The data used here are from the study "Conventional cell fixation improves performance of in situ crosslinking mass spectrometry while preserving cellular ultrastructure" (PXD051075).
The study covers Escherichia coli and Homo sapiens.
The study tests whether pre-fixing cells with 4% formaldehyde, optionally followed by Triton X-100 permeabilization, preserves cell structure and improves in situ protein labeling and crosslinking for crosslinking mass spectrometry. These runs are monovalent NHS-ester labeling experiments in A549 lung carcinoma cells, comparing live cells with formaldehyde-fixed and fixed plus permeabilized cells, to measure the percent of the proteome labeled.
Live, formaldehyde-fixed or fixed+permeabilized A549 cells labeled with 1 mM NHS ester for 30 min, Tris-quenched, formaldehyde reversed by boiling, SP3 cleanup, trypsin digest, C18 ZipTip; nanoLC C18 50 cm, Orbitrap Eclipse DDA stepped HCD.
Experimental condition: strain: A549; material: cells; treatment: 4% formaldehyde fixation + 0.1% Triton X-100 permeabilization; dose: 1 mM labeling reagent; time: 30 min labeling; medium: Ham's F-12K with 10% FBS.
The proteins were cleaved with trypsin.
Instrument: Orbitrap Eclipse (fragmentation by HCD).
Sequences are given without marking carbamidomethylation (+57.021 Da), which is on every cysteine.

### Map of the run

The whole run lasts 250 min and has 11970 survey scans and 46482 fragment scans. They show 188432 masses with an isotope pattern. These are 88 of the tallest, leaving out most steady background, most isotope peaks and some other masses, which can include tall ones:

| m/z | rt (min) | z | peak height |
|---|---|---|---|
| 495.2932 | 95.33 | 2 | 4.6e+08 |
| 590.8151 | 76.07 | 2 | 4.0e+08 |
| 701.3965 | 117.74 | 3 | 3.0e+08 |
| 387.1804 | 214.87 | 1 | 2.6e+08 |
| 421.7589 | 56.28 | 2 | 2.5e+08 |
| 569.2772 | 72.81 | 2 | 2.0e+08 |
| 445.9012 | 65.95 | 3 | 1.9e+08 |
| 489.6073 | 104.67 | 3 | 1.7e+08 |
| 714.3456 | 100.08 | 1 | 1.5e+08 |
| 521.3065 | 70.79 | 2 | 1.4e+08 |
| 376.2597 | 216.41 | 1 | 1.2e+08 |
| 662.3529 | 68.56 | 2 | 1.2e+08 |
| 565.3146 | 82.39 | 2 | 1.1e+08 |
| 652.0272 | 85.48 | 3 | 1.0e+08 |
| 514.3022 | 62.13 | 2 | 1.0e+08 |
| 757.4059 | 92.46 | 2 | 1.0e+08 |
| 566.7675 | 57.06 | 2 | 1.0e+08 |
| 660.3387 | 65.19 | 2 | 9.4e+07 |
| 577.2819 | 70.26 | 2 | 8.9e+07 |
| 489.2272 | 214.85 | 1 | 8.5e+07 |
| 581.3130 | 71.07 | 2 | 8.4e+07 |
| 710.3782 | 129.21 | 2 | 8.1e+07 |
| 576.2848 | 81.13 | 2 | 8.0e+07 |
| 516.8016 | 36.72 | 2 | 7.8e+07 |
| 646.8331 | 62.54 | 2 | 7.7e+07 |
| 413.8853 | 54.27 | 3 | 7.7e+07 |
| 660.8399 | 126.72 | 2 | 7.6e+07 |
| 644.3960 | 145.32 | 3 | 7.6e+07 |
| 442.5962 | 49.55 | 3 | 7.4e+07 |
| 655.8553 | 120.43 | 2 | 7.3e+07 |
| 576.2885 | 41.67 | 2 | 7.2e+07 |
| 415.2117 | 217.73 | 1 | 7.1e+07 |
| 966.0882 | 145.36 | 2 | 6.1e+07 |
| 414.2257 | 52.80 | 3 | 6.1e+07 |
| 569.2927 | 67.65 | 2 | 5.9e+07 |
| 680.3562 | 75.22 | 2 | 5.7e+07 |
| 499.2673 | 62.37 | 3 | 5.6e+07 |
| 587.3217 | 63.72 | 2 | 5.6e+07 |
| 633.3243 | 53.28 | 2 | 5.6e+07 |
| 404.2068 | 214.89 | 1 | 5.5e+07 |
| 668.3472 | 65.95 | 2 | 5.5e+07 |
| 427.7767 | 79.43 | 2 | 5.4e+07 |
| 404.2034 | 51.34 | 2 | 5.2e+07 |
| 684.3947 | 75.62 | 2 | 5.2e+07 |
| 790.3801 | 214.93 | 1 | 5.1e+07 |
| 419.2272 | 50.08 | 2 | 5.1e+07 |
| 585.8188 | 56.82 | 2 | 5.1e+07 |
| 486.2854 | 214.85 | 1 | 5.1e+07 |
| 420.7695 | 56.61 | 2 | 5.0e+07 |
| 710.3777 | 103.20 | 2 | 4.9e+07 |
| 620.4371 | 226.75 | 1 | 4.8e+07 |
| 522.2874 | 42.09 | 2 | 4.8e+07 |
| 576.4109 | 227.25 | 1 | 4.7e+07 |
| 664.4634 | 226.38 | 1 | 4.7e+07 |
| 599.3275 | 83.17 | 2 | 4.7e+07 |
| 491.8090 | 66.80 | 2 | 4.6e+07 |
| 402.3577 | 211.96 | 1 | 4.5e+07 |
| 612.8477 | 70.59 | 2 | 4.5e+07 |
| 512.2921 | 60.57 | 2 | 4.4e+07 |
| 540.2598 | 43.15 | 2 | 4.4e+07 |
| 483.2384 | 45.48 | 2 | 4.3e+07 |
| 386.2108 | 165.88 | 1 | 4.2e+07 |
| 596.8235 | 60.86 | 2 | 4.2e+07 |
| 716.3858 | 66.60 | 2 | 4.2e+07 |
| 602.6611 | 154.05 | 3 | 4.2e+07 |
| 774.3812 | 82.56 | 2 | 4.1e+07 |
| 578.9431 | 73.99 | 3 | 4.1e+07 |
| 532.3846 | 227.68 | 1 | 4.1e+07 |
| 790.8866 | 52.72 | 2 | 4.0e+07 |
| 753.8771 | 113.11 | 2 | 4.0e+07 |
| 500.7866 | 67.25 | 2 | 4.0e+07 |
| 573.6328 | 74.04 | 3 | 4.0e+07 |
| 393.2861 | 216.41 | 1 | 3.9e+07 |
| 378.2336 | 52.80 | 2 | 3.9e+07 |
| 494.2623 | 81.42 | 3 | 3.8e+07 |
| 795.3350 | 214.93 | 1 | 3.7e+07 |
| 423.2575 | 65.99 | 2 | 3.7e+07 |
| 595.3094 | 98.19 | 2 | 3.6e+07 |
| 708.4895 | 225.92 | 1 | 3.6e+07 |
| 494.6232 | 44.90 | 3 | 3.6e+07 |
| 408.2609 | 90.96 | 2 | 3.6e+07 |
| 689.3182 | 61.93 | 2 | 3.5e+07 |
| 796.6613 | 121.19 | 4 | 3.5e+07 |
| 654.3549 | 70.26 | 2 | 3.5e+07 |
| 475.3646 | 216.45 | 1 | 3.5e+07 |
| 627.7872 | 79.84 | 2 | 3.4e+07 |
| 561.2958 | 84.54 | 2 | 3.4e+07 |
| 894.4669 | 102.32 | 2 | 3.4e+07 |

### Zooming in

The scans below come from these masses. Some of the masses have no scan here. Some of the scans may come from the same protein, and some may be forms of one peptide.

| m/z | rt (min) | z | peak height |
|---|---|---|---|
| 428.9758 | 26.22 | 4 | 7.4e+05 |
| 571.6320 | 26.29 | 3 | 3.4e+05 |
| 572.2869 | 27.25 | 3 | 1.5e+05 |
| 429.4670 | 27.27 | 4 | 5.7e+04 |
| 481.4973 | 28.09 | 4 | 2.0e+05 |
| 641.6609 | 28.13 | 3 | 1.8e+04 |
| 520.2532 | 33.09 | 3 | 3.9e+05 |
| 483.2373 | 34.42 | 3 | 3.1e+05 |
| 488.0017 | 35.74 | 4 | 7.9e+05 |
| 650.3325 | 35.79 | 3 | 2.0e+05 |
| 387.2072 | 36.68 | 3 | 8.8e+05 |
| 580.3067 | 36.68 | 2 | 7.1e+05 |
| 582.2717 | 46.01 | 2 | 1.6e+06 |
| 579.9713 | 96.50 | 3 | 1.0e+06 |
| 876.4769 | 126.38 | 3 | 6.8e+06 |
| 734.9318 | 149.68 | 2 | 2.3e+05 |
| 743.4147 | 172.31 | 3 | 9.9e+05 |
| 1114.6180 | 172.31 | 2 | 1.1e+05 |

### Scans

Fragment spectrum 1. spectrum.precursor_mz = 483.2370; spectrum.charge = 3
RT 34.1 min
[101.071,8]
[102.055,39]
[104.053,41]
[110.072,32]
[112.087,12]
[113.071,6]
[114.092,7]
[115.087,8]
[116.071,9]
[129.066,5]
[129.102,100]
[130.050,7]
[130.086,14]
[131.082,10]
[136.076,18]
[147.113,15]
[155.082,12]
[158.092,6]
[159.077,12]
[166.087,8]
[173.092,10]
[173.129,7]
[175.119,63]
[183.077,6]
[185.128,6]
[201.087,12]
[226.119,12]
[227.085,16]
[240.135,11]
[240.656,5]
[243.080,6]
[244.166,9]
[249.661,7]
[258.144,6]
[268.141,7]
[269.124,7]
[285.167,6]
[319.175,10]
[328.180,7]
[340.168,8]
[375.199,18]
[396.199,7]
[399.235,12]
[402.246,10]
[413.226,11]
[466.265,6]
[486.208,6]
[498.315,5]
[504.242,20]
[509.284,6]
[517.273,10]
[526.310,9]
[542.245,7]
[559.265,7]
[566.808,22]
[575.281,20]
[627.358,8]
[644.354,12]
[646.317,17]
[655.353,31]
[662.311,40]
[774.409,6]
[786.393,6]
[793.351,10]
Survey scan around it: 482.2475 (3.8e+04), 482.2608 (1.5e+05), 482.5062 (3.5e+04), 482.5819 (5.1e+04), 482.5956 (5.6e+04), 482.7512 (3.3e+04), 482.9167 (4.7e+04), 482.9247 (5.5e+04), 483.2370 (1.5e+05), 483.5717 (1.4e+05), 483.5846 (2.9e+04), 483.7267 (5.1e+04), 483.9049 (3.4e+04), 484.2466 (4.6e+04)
Sequences that fit:
1. QRQLEMSAEAER | firm
Protein: Plectin (PLEC, Q15149)
Explained peaks: 175.119: y1; 104.053: imm. M; 662.311: y6; 102.055: imm. E; 655.353: b5; 504.242: y4; 575.281: y5; 375.199: y3; 112.087: imm. R-NH3; 413.226: b3; 793.351: y7; 319.175: b5-H2O^2; 526.310: b4; 101.071: a1; 627.358: a5; 396.199: b3-NH3; 268.141: b2-NH3; 328.180: b5^2; 509.284: b4-NH3; 285.167: b2; 158.092: y1-NH3; 786.393: b6; 498.315: a4

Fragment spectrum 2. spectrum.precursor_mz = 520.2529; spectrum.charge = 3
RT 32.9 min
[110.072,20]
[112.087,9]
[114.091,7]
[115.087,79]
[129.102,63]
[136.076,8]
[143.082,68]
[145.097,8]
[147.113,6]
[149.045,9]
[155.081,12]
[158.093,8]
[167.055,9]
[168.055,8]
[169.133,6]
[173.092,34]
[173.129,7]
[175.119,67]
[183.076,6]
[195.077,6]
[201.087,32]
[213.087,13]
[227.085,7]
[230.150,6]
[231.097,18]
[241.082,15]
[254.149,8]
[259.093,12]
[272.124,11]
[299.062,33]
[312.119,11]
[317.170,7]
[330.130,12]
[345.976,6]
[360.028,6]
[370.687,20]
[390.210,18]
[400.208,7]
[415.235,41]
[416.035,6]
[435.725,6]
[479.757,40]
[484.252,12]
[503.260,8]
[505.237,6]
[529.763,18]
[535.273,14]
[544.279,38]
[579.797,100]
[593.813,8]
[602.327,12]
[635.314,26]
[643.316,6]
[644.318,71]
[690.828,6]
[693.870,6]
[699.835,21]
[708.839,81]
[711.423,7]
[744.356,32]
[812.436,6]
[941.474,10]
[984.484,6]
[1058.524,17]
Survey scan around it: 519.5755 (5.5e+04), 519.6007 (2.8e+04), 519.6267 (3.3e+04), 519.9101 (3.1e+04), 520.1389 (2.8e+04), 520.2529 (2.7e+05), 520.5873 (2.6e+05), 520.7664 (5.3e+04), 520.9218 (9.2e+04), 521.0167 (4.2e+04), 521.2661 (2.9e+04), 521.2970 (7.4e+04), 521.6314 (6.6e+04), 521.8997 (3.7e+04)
Sequences that fit:
1. AAEEAEEARVQAER | firm
Protein: Plectin (PLEC, Q15149)
Explained peaks: 579.797: y10^2; 708.839: y12^2; 115.087: a2; 644.318: y11^2; 143.082: b2; 175.119: y1; 415.235: y7^2; 479.757: y8^2; 544.279: y9^2; 173.092: AE-CO internal; 744.356: y13^2; 201.087: AE internal; 635.314: y11-H2O^2; 699.835: y12-H2O^2; 231.097: EE-CO internal; 241.082: EE-H2O internal; 535.273: y9-H2O^2; 602.327: y5; 330.130: AEE internal; 259.093: EE internal; 312.119: AEE-H2O internal; 272.124: b3; 941.474: y8-NH3; 112.087: imm. R-NH3; 158.093: y1-NH3; 503.260: y4; 812.436: y7-NH3; 183.076: AE-H2O internal

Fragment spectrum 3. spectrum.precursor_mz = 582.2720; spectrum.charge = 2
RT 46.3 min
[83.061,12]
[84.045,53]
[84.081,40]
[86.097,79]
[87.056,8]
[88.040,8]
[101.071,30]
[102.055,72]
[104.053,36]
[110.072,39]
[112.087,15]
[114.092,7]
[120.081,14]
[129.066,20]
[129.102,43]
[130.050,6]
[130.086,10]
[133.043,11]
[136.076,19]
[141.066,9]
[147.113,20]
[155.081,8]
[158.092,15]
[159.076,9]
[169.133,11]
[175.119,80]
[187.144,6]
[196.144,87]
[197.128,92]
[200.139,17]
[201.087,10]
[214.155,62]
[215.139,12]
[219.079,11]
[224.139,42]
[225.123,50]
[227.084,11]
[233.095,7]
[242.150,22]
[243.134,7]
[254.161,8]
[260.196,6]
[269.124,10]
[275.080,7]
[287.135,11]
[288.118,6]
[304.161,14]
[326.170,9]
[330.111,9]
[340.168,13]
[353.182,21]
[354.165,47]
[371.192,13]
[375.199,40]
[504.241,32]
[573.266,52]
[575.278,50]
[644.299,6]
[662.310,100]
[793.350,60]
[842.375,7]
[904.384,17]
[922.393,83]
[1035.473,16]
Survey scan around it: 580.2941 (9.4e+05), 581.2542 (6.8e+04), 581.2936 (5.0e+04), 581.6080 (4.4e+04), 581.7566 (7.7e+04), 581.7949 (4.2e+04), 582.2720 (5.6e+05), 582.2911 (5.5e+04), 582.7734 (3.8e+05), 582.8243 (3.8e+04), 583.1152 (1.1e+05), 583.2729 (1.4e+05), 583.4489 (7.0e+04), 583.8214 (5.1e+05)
Against scan 1, the neutral mass is about 284.16 Da lighter. Recurring here: that scan's y1, y3, y4, y5, y6 and y7. Shifted by that mass: scan 1's b4 to 242.150 (b2 here), b5 to 371.192 (b3 here).
Sequences that fit:
1. QLEMSAEAER | firm
Protein: Plectin (PLEC, Q15149)
Explained peaks: 662.310: y6; 922.393: y8; 175.119: y1; 86.097: imm. L/I; 102.055: imm. E; 214.155: a2; 793.350: y7; 84.045: imm. E-H2O; 573.266: prec-H2O^2; 575.278: y5; 225.123: b2-NH3; 354.165: b3-NH3; 224.139: b2-H2O; 375.199: y3; 104.053: imm. M; 504.241: y4; 101.071: a1; 242.150: b2; 353.182: b3-H2O; 904.384: y8-H2O; 1035.473: y9; 112.087: imm. R-NH3; 158.092: y1-NH3; 304.161: y2; 371.192: b3; 215.139: LE-CO internal; 219.079: MS internal; 287.135: y2-NH3; 201.087: AE internal; 159.076: SA internal; 141.066: SA-H2O internal; 243.134: LE internal; 842.375: b8-H2O; 288.118: SAE internal; 644.299: y6-H2O

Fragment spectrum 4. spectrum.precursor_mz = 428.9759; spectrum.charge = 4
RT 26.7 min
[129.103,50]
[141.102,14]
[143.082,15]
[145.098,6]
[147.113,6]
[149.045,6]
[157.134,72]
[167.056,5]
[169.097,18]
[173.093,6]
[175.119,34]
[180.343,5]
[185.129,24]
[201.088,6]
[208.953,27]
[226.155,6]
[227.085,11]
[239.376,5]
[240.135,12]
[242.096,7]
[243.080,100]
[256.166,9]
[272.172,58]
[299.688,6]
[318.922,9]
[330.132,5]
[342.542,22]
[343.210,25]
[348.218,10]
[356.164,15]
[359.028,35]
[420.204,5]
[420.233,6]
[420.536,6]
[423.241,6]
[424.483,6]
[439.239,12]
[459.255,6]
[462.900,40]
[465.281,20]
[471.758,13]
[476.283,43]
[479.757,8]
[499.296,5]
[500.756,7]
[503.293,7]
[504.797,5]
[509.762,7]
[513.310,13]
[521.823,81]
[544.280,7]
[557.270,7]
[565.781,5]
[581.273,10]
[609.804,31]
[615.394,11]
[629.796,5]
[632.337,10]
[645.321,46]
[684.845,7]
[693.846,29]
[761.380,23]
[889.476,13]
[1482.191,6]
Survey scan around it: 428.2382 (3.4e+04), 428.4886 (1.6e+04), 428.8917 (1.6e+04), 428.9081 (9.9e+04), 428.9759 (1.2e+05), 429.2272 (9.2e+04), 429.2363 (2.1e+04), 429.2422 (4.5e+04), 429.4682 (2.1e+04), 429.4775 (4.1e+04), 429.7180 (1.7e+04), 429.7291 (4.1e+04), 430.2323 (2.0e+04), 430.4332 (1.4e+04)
Sequences that fit:
1. ALAAPAAEEKEEAREK | firm
Protein: Large neutral amino acids transporter small subunit 1 (SLC7A5, Q01650)
Explained peaks: 157.134: a2; 129.103: y1-H2O; 645.321: y11^2; 462.900: y12^3; 609.804: y10^2; 693.846: y12^2; 185.129: b2; 761.380: y6; 889.476: y7; 240.135: AAP internal; 632.337: y5; 256.166: b3; 500.756: y8-H2O^2; 503.293: y4; 684.845: y12-H2O^2; 509.762: y8^2; 147.113: y1; 330.132: AEE internal

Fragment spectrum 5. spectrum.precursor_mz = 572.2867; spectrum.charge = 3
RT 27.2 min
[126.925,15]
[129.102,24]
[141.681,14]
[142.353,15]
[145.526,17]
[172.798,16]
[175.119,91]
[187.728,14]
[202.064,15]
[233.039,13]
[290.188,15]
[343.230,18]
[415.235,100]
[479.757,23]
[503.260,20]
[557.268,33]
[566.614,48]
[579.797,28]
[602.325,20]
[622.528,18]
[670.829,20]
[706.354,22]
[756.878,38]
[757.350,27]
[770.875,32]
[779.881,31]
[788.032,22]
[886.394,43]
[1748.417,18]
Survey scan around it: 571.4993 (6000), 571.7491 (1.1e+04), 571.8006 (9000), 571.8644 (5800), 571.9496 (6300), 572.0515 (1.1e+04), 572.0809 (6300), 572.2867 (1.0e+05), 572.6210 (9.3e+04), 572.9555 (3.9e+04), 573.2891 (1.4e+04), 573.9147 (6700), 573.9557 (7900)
Against scan 2, the neutral mass is about 156.10 Da heavier. Shared peaks include scan 2's y1, y4, y5, y7^2, y8^2 and y10^2.
Sequences that fit:
1. RAAEEAEEARVQAER | firm
Protein: Plectin (PLEC, Q15149)
Explained peaks: 415.235: y7^2; 175.119: y1; 566.614: prec-NH3^3; 886.394: b8; 557.268: b5; 770.875: b14^2; 779.881: y14^2; 579.797: y10^2; 757.350: b7; 479.757: y8^2; 706.354: b13^2; 602.325: y5; 670.829: b12^2; 503.260: y4

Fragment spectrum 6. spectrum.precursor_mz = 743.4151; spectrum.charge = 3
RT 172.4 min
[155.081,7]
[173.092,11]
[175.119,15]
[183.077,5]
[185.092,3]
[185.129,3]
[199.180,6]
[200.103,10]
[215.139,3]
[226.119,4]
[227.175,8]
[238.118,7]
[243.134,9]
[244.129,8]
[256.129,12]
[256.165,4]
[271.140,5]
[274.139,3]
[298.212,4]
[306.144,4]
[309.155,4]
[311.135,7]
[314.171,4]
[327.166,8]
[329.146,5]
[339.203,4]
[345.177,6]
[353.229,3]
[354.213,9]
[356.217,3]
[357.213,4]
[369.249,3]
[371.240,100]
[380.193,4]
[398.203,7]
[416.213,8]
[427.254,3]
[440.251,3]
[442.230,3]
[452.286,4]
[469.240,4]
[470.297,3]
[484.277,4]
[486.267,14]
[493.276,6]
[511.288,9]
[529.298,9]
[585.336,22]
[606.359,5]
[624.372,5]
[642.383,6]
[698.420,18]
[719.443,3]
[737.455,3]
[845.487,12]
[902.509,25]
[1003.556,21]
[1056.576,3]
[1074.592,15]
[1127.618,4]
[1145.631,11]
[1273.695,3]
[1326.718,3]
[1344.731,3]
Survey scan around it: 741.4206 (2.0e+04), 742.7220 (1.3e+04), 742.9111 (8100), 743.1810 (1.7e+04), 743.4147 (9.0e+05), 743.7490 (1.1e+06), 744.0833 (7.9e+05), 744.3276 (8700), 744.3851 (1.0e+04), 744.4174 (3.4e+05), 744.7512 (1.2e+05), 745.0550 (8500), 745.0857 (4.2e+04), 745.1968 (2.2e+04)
Sequences that fit:
1. ATTAALLLEAQAATGFLVDPVR | firm
Protein: Plectin (PLEC, Q15149)
Explained peaks: 371.240: y3; 902.509: y8; 585.336: y5; 1003.556: y9; 698.420: y6; 1074.592: y10; 175.119: y1; 486.267: y4; 845.487: y7; 256.129: b3-H2O; 173.092: b2; 1145.631: y11; 200.103: AQ internal; 529.298: b6; 354.213: y3-NH3; 511.288: b6-H2O; 243.134: LE internal; 327.166: b4-H2O; 244.129: TAA internal; 227.175: LL internal; 416.213: b5; 398.203: b5-H2O; 155.081: b2-H2O; 311.135: EAQ-H2O internal; 199.180: LL-CO internal; 493.276: y9-H2O^2; 642.383: b7; 345.177: b4; 271.140: AQA internal; 624.372: b7-H2O; 329.146: EAQ internal; 226.119: TAA-H2O internal; 357.213: TAAL internal; 314.171: LEA internal; 256.165: AAL internal; 306.144: TGF internal; 1127.618: y11-H2O; 469.240: y4-NH3; 298.212: ALL internal; 427.254: LLEA internal; 1056.576: y10-H2O; 353.229: y3-H2O; 274.139: b3; 356.217: LLE internal; 185.129: AL internal; 1344.731: y13; 1273.695: y12; 442.230: LEAQ internal; 215.139: LE-CO internal; 369.249: AALL internal; 737.455: b8-H2O; 1326.718: b14

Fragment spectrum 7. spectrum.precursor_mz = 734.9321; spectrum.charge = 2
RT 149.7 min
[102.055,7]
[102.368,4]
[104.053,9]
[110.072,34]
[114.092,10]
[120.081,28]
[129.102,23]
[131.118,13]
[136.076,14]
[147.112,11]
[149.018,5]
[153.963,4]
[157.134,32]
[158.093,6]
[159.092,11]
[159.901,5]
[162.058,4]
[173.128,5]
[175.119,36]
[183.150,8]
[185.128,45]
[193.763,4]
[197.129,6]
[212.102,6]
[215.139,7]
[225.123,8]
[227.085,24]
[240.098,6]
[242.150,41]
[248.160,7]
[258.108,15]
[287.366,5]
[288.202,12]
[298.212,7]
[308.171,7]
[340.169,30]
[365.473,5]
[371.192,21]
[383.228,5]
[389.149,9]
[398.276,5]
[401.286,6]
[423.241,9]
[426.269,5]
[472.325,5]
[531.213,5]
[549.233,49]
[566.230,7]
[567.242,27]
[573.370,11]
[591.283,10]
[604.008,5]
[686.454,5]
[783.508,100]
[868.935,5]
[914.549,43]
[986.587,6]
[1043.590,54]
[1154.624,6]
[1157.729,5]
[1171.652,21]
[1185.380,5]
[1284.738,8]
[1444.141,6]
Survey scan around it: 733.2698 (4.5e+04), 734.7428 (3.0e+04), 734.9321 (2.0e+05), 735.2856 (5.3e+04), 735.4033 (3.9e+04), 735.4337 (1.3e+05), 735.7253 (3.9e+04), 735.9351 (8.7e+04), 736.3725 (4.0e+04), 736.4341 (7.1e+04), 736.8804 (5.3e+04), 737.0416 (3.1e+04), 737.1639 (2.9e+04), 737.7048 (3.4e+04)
Sequences that fit:
1. ALLQEMPLTALLR | firm
Protein: RNA-binding protein RO60 (RO60, P10155)
Explained peaks: 783.508: y7; 1043.590: y9; 185.128: b2; 914.549: y8; 242.150: LQ internal; 175.119: y1; 157.134: a2; 371.192: LQE internal; 1171.652: y10; 258.108: QE internal; 288.202: y2; 573.370: y5; 104.053: imm. M; 389.149: QEM internal; 1284.738: y11; 298.212: b3; 102.055: imm. E; 215.139: LT internal; 240.098: QE-H2O internal; 1154.624: y10-NH3; 197.129: LT-H2O internal; 158.093: y1-NH3; 401.286: y3; 383.228: PLTA internal; 686.454: y6; 426.269: b4; 472.325: y4; 398.276: a4

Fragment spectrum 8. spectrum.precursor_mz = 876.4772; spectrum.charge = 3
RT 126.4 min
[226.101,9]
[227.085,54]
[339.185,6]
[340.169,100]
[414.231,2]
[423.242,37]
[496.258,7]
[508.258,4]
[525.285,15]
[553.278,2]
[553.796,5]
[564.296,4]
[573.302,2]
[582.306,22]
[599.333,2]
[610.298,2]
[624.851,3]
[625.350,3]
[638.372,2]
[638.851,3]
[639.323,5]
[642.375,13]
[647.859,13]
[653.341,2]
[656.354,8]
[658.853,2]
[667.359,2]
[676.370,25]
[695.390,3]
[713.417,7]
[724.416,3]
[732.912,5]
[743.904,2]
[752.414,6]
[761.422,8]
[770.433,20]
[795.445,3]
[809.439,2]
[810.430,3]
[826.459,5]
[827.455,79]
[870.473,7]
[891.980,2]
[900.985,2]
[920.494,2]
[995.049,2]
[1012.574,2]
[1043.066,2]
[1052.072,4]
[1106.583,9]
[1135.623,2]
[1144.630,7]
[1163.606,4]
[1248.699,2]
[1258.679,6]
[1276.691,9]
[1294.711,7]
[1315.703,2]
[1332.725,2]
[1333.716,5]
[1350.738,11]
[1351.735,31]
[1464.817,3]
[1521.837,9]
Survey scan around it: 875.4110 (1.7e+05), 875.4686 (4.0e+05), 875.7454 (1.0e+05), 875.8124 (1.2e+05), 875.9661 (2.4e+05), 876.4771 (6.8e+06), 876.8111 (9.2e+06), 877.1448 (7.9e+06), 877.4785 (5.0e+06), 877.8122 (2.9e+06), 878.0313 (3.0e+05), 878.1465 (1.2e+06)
Sequences that fit:
1. ATTAALLLEAQAATGFLVDPVRN[Deamidated]QR | speculative
Protein: Plectin (PLEC, Q15149), if the peptide is right
Explained peaks: 770.433: y6; 642.375: b7; 656.354: y5-NH3; 870.473: prec-H2O^3

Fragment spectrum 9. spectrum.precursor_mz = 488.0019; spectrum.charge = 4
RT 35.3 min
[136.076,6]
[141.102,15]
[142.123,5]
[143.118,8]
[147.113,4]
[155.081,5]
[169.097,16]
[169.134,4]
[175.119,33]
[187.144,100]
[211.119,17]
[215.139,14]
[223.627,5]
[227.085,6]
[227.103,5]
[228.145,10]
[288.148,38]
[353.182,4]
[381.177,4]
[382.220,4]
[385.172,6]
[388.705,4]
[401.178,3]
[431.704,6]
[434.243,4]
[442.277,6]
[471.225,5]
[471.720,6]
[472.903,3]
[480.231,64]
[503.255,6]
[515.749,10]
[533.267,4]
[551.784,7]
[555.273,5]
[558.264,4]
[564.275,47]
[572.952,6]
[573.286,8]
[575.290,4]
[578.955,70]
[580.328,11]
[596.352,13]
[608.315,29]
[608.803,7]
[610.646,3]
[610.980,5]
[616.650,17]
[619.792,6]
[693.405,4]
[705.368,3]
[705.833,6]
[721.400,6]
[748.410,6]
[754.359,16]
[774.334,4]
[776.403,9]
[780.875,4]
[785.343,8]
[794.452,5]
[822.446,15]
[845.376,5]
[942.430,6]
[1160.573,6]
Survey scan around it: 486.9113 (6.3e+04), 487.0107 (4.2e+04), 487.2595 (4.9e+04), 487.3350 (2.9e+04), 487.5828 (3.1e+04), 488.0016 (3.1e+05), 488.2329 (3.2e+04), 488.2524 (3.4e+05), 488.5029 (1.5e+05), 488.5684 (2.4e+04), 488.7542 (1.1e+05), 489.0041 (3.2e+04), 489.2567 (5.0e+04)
Sequences that fit:
1. TLARPGPEPAPATDERDR | firm
Protein: Plectin (PLEC, Q15149)
Explained peaks: 187.144: a2; 578.955: y16^3; 480.231: y8^2; 564.275: y10^2; 288.148: y4^2; 175.119: y1; 616.650: y17^3; 754.359: y14^2; 169.097: PA internal; 822.446: b8; 141.102: PA-CO internal; 215.139: b2; 596.352: b6; 515.749: y9^2; 228.145: AR internal; 442.277: b4; 471.720: y8-NH3^2; 385.172: PATD internal; 431.704: y7^2; 705.833: y13^2; 619.792: y11-H2O^2; 942.430: y8-NH3; 794.452: a8; 223.627: y3^2; 471.225: y8-H2O^2; 155.081: PG internal; 555.273: y15^3; 845.376: y7-NH3; 227.103: PE internal; 558.264: y4-NH3; 693.405: b7; 774.334: y6-NH3; 381.177: PGPE internal; 382.220: ARPG internal; 575.290: y4; 401.178: DER internal

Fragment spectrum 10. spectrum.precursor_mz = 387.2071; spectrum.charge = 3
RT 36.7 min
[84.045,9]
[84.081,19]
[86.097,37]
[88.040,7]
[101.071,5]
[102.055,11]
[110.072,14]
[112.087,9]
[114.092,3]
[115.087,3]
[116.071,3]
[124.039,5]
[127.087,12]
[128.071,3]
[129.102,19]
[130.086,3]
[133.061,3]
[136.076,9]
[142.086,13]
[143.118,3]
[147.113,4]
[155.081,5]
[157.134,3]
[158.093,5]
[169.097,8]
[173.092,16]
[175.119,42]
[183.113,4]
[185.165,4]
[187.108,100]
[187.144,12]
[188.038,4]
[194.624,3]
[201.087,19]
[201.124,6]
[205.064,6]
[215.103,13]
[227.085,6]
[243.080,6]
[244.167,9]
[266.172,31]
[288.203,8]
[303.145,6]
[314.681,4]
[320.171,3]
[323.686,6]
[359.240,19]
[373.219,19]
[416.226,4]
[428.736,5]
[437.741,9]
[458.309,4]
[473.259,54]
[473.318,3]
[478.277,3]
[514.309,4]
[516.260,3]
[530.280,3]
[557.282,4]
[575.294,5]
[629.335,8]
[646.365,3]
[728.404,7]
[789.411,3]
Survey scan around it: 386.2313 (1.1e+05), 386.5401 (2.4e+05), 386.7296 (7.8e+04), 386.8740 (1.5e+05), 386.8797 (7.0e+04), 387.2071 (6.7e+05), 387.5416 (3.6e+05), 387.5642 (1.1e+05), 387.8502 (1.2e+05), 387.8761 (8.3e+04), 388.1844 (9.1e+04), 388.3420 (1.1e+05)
Sequences that fit:
1. DVAEVDTVRR | firm
Protein: Plectin (PLEC, Q15149)
Explained peaks: 187.108: a2; 473.259: y8^2; 175.119: y1; 266.172: y4^2; 201.087: AE internal; 373.219: y6^2; 173.092: AE-CO internal; 215.103: b2; 102.055: imm. E; 84.045: imm. E-H2O; 112.087: imm. R-NH3; 437.741: y7^2; 629.335: y5-NH3; 88.040: a1; 728.404: y6-NH3; 323.686: y5^2; 201.124: TV internal; 428.736: y7-H2O^2; 158.093: y1-NH3; 514.309: y4-NH3; 183.113: TV-H2O internal; 314.681: y5-H2O^2; 646.365: y5

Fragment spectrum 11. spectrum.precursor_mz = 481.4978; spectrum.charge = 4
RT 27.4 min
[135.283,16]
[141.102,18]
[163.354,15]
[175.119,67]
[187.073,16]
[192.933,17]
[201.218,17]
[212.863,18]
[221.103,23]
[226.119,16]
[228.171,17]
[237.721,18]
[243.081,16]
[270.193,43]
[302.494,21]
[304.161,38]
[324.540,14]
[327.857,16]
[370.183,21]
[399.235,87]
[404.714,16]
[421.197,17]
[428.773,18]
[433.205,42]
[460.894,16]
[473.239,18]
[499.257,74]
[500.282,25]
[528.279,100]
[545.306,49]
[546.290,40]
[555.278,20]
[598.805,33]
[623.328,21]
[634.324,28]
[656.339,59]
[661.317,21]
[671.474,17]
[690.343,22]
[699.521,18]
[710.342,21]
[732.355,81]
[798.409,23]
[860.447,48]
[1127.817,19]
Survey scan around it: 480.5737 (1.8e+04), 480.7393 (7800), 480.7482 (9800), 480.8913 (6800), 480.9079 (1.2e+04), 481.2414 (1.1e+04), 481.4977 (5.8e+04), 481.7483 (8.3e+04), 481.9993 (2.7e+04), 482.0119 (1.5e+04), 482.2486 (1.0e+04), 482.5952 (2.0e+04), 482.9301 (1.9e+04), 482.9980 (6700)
Sequences that fit:
1. RLEEQAAQHKADIEER | firm
Protein: Plectin (PLEC, Q15149)
Explained peaks: 528.279: b4; 399.235: b3; 732.355: y6; 499.257: y8^2; 175.119: y1; 656.339: b5; 860.447: y7; 270.193: b2; 433.205: y3; 546.290: y4; 304.161: y2; 598.805: y10^2; 634.324: y11^2; 500.282: a4; 798.409: b7; 710.342: b6-NH3; 623.328: b11-NH3^2; 661.317: y5; 187.073: AD internal

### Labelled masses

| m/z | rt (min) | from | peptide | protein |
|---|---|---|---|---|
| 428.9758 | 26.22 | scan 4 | ALAAPAAEEKEEAREK | SLC7A5 |
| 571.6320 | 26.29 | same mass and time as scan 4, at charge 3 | ALAAPAAEEKEEAREK | SLC7A5 |
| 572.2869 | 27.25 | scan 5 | RAAEEAEEARVQAER | PLEC |
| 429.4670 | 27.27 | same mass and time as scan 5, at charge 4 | RAAEEAEEARVQAER | PLEC |
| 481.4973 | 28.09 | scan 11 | RLEEQAAQHKADIEER | PLEC |
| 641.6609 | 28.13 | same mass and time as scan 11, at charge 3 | RLEEQAAQHKADIEER | PLEC |
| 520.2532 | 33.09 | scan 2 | AAEEAEEARVQAER | PLEC |
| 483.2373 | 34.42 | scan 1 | QRQLEMSAEAER | PLEC |
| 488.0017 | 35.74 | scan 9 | TLARPGPEPAPATDERDR | PLEC |
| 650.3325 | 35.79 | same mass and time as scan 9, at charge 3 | TLARPGPEPAPATDERDR | PLEC |
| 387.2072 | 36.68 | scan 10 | DVAEVDTVRR | PLEC |
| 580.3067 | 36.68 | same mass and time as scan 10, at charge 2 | DVAEVDTVRR | PLEC |
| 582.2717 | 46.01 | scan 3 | QLEMSAEAER | PLEC |
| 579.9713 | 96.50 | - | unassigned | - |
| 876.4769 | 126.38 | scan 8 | ATTAALLLEAQAATGFLVDPVRN[Deamidated]QR (only a guess) | PLEC, if the peptide is right |
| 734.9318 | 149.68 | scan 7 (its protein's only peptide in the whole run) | ALLQEMPLTALLR | RO60 (rests on one peptide) |
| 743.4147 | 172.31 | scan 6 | ATTAALLLEAQAATGFLVDPVR | PLEC |
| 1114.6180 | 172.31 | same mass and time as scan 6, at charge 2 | ATTAALLLEAQAATGFLVDPVR | PLEC |

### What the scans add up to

- Scans 1, 2, 3, 5, 6, 9, 10 and 11: 8 peptides of Plectin (PLEC, Q15149). These scans cover residues 162-179, 2016-2031, 2225-2239, 2510-2521, 3146-3155 and 3519-3540 of its 4684 residues. Scan 8 may belong here too.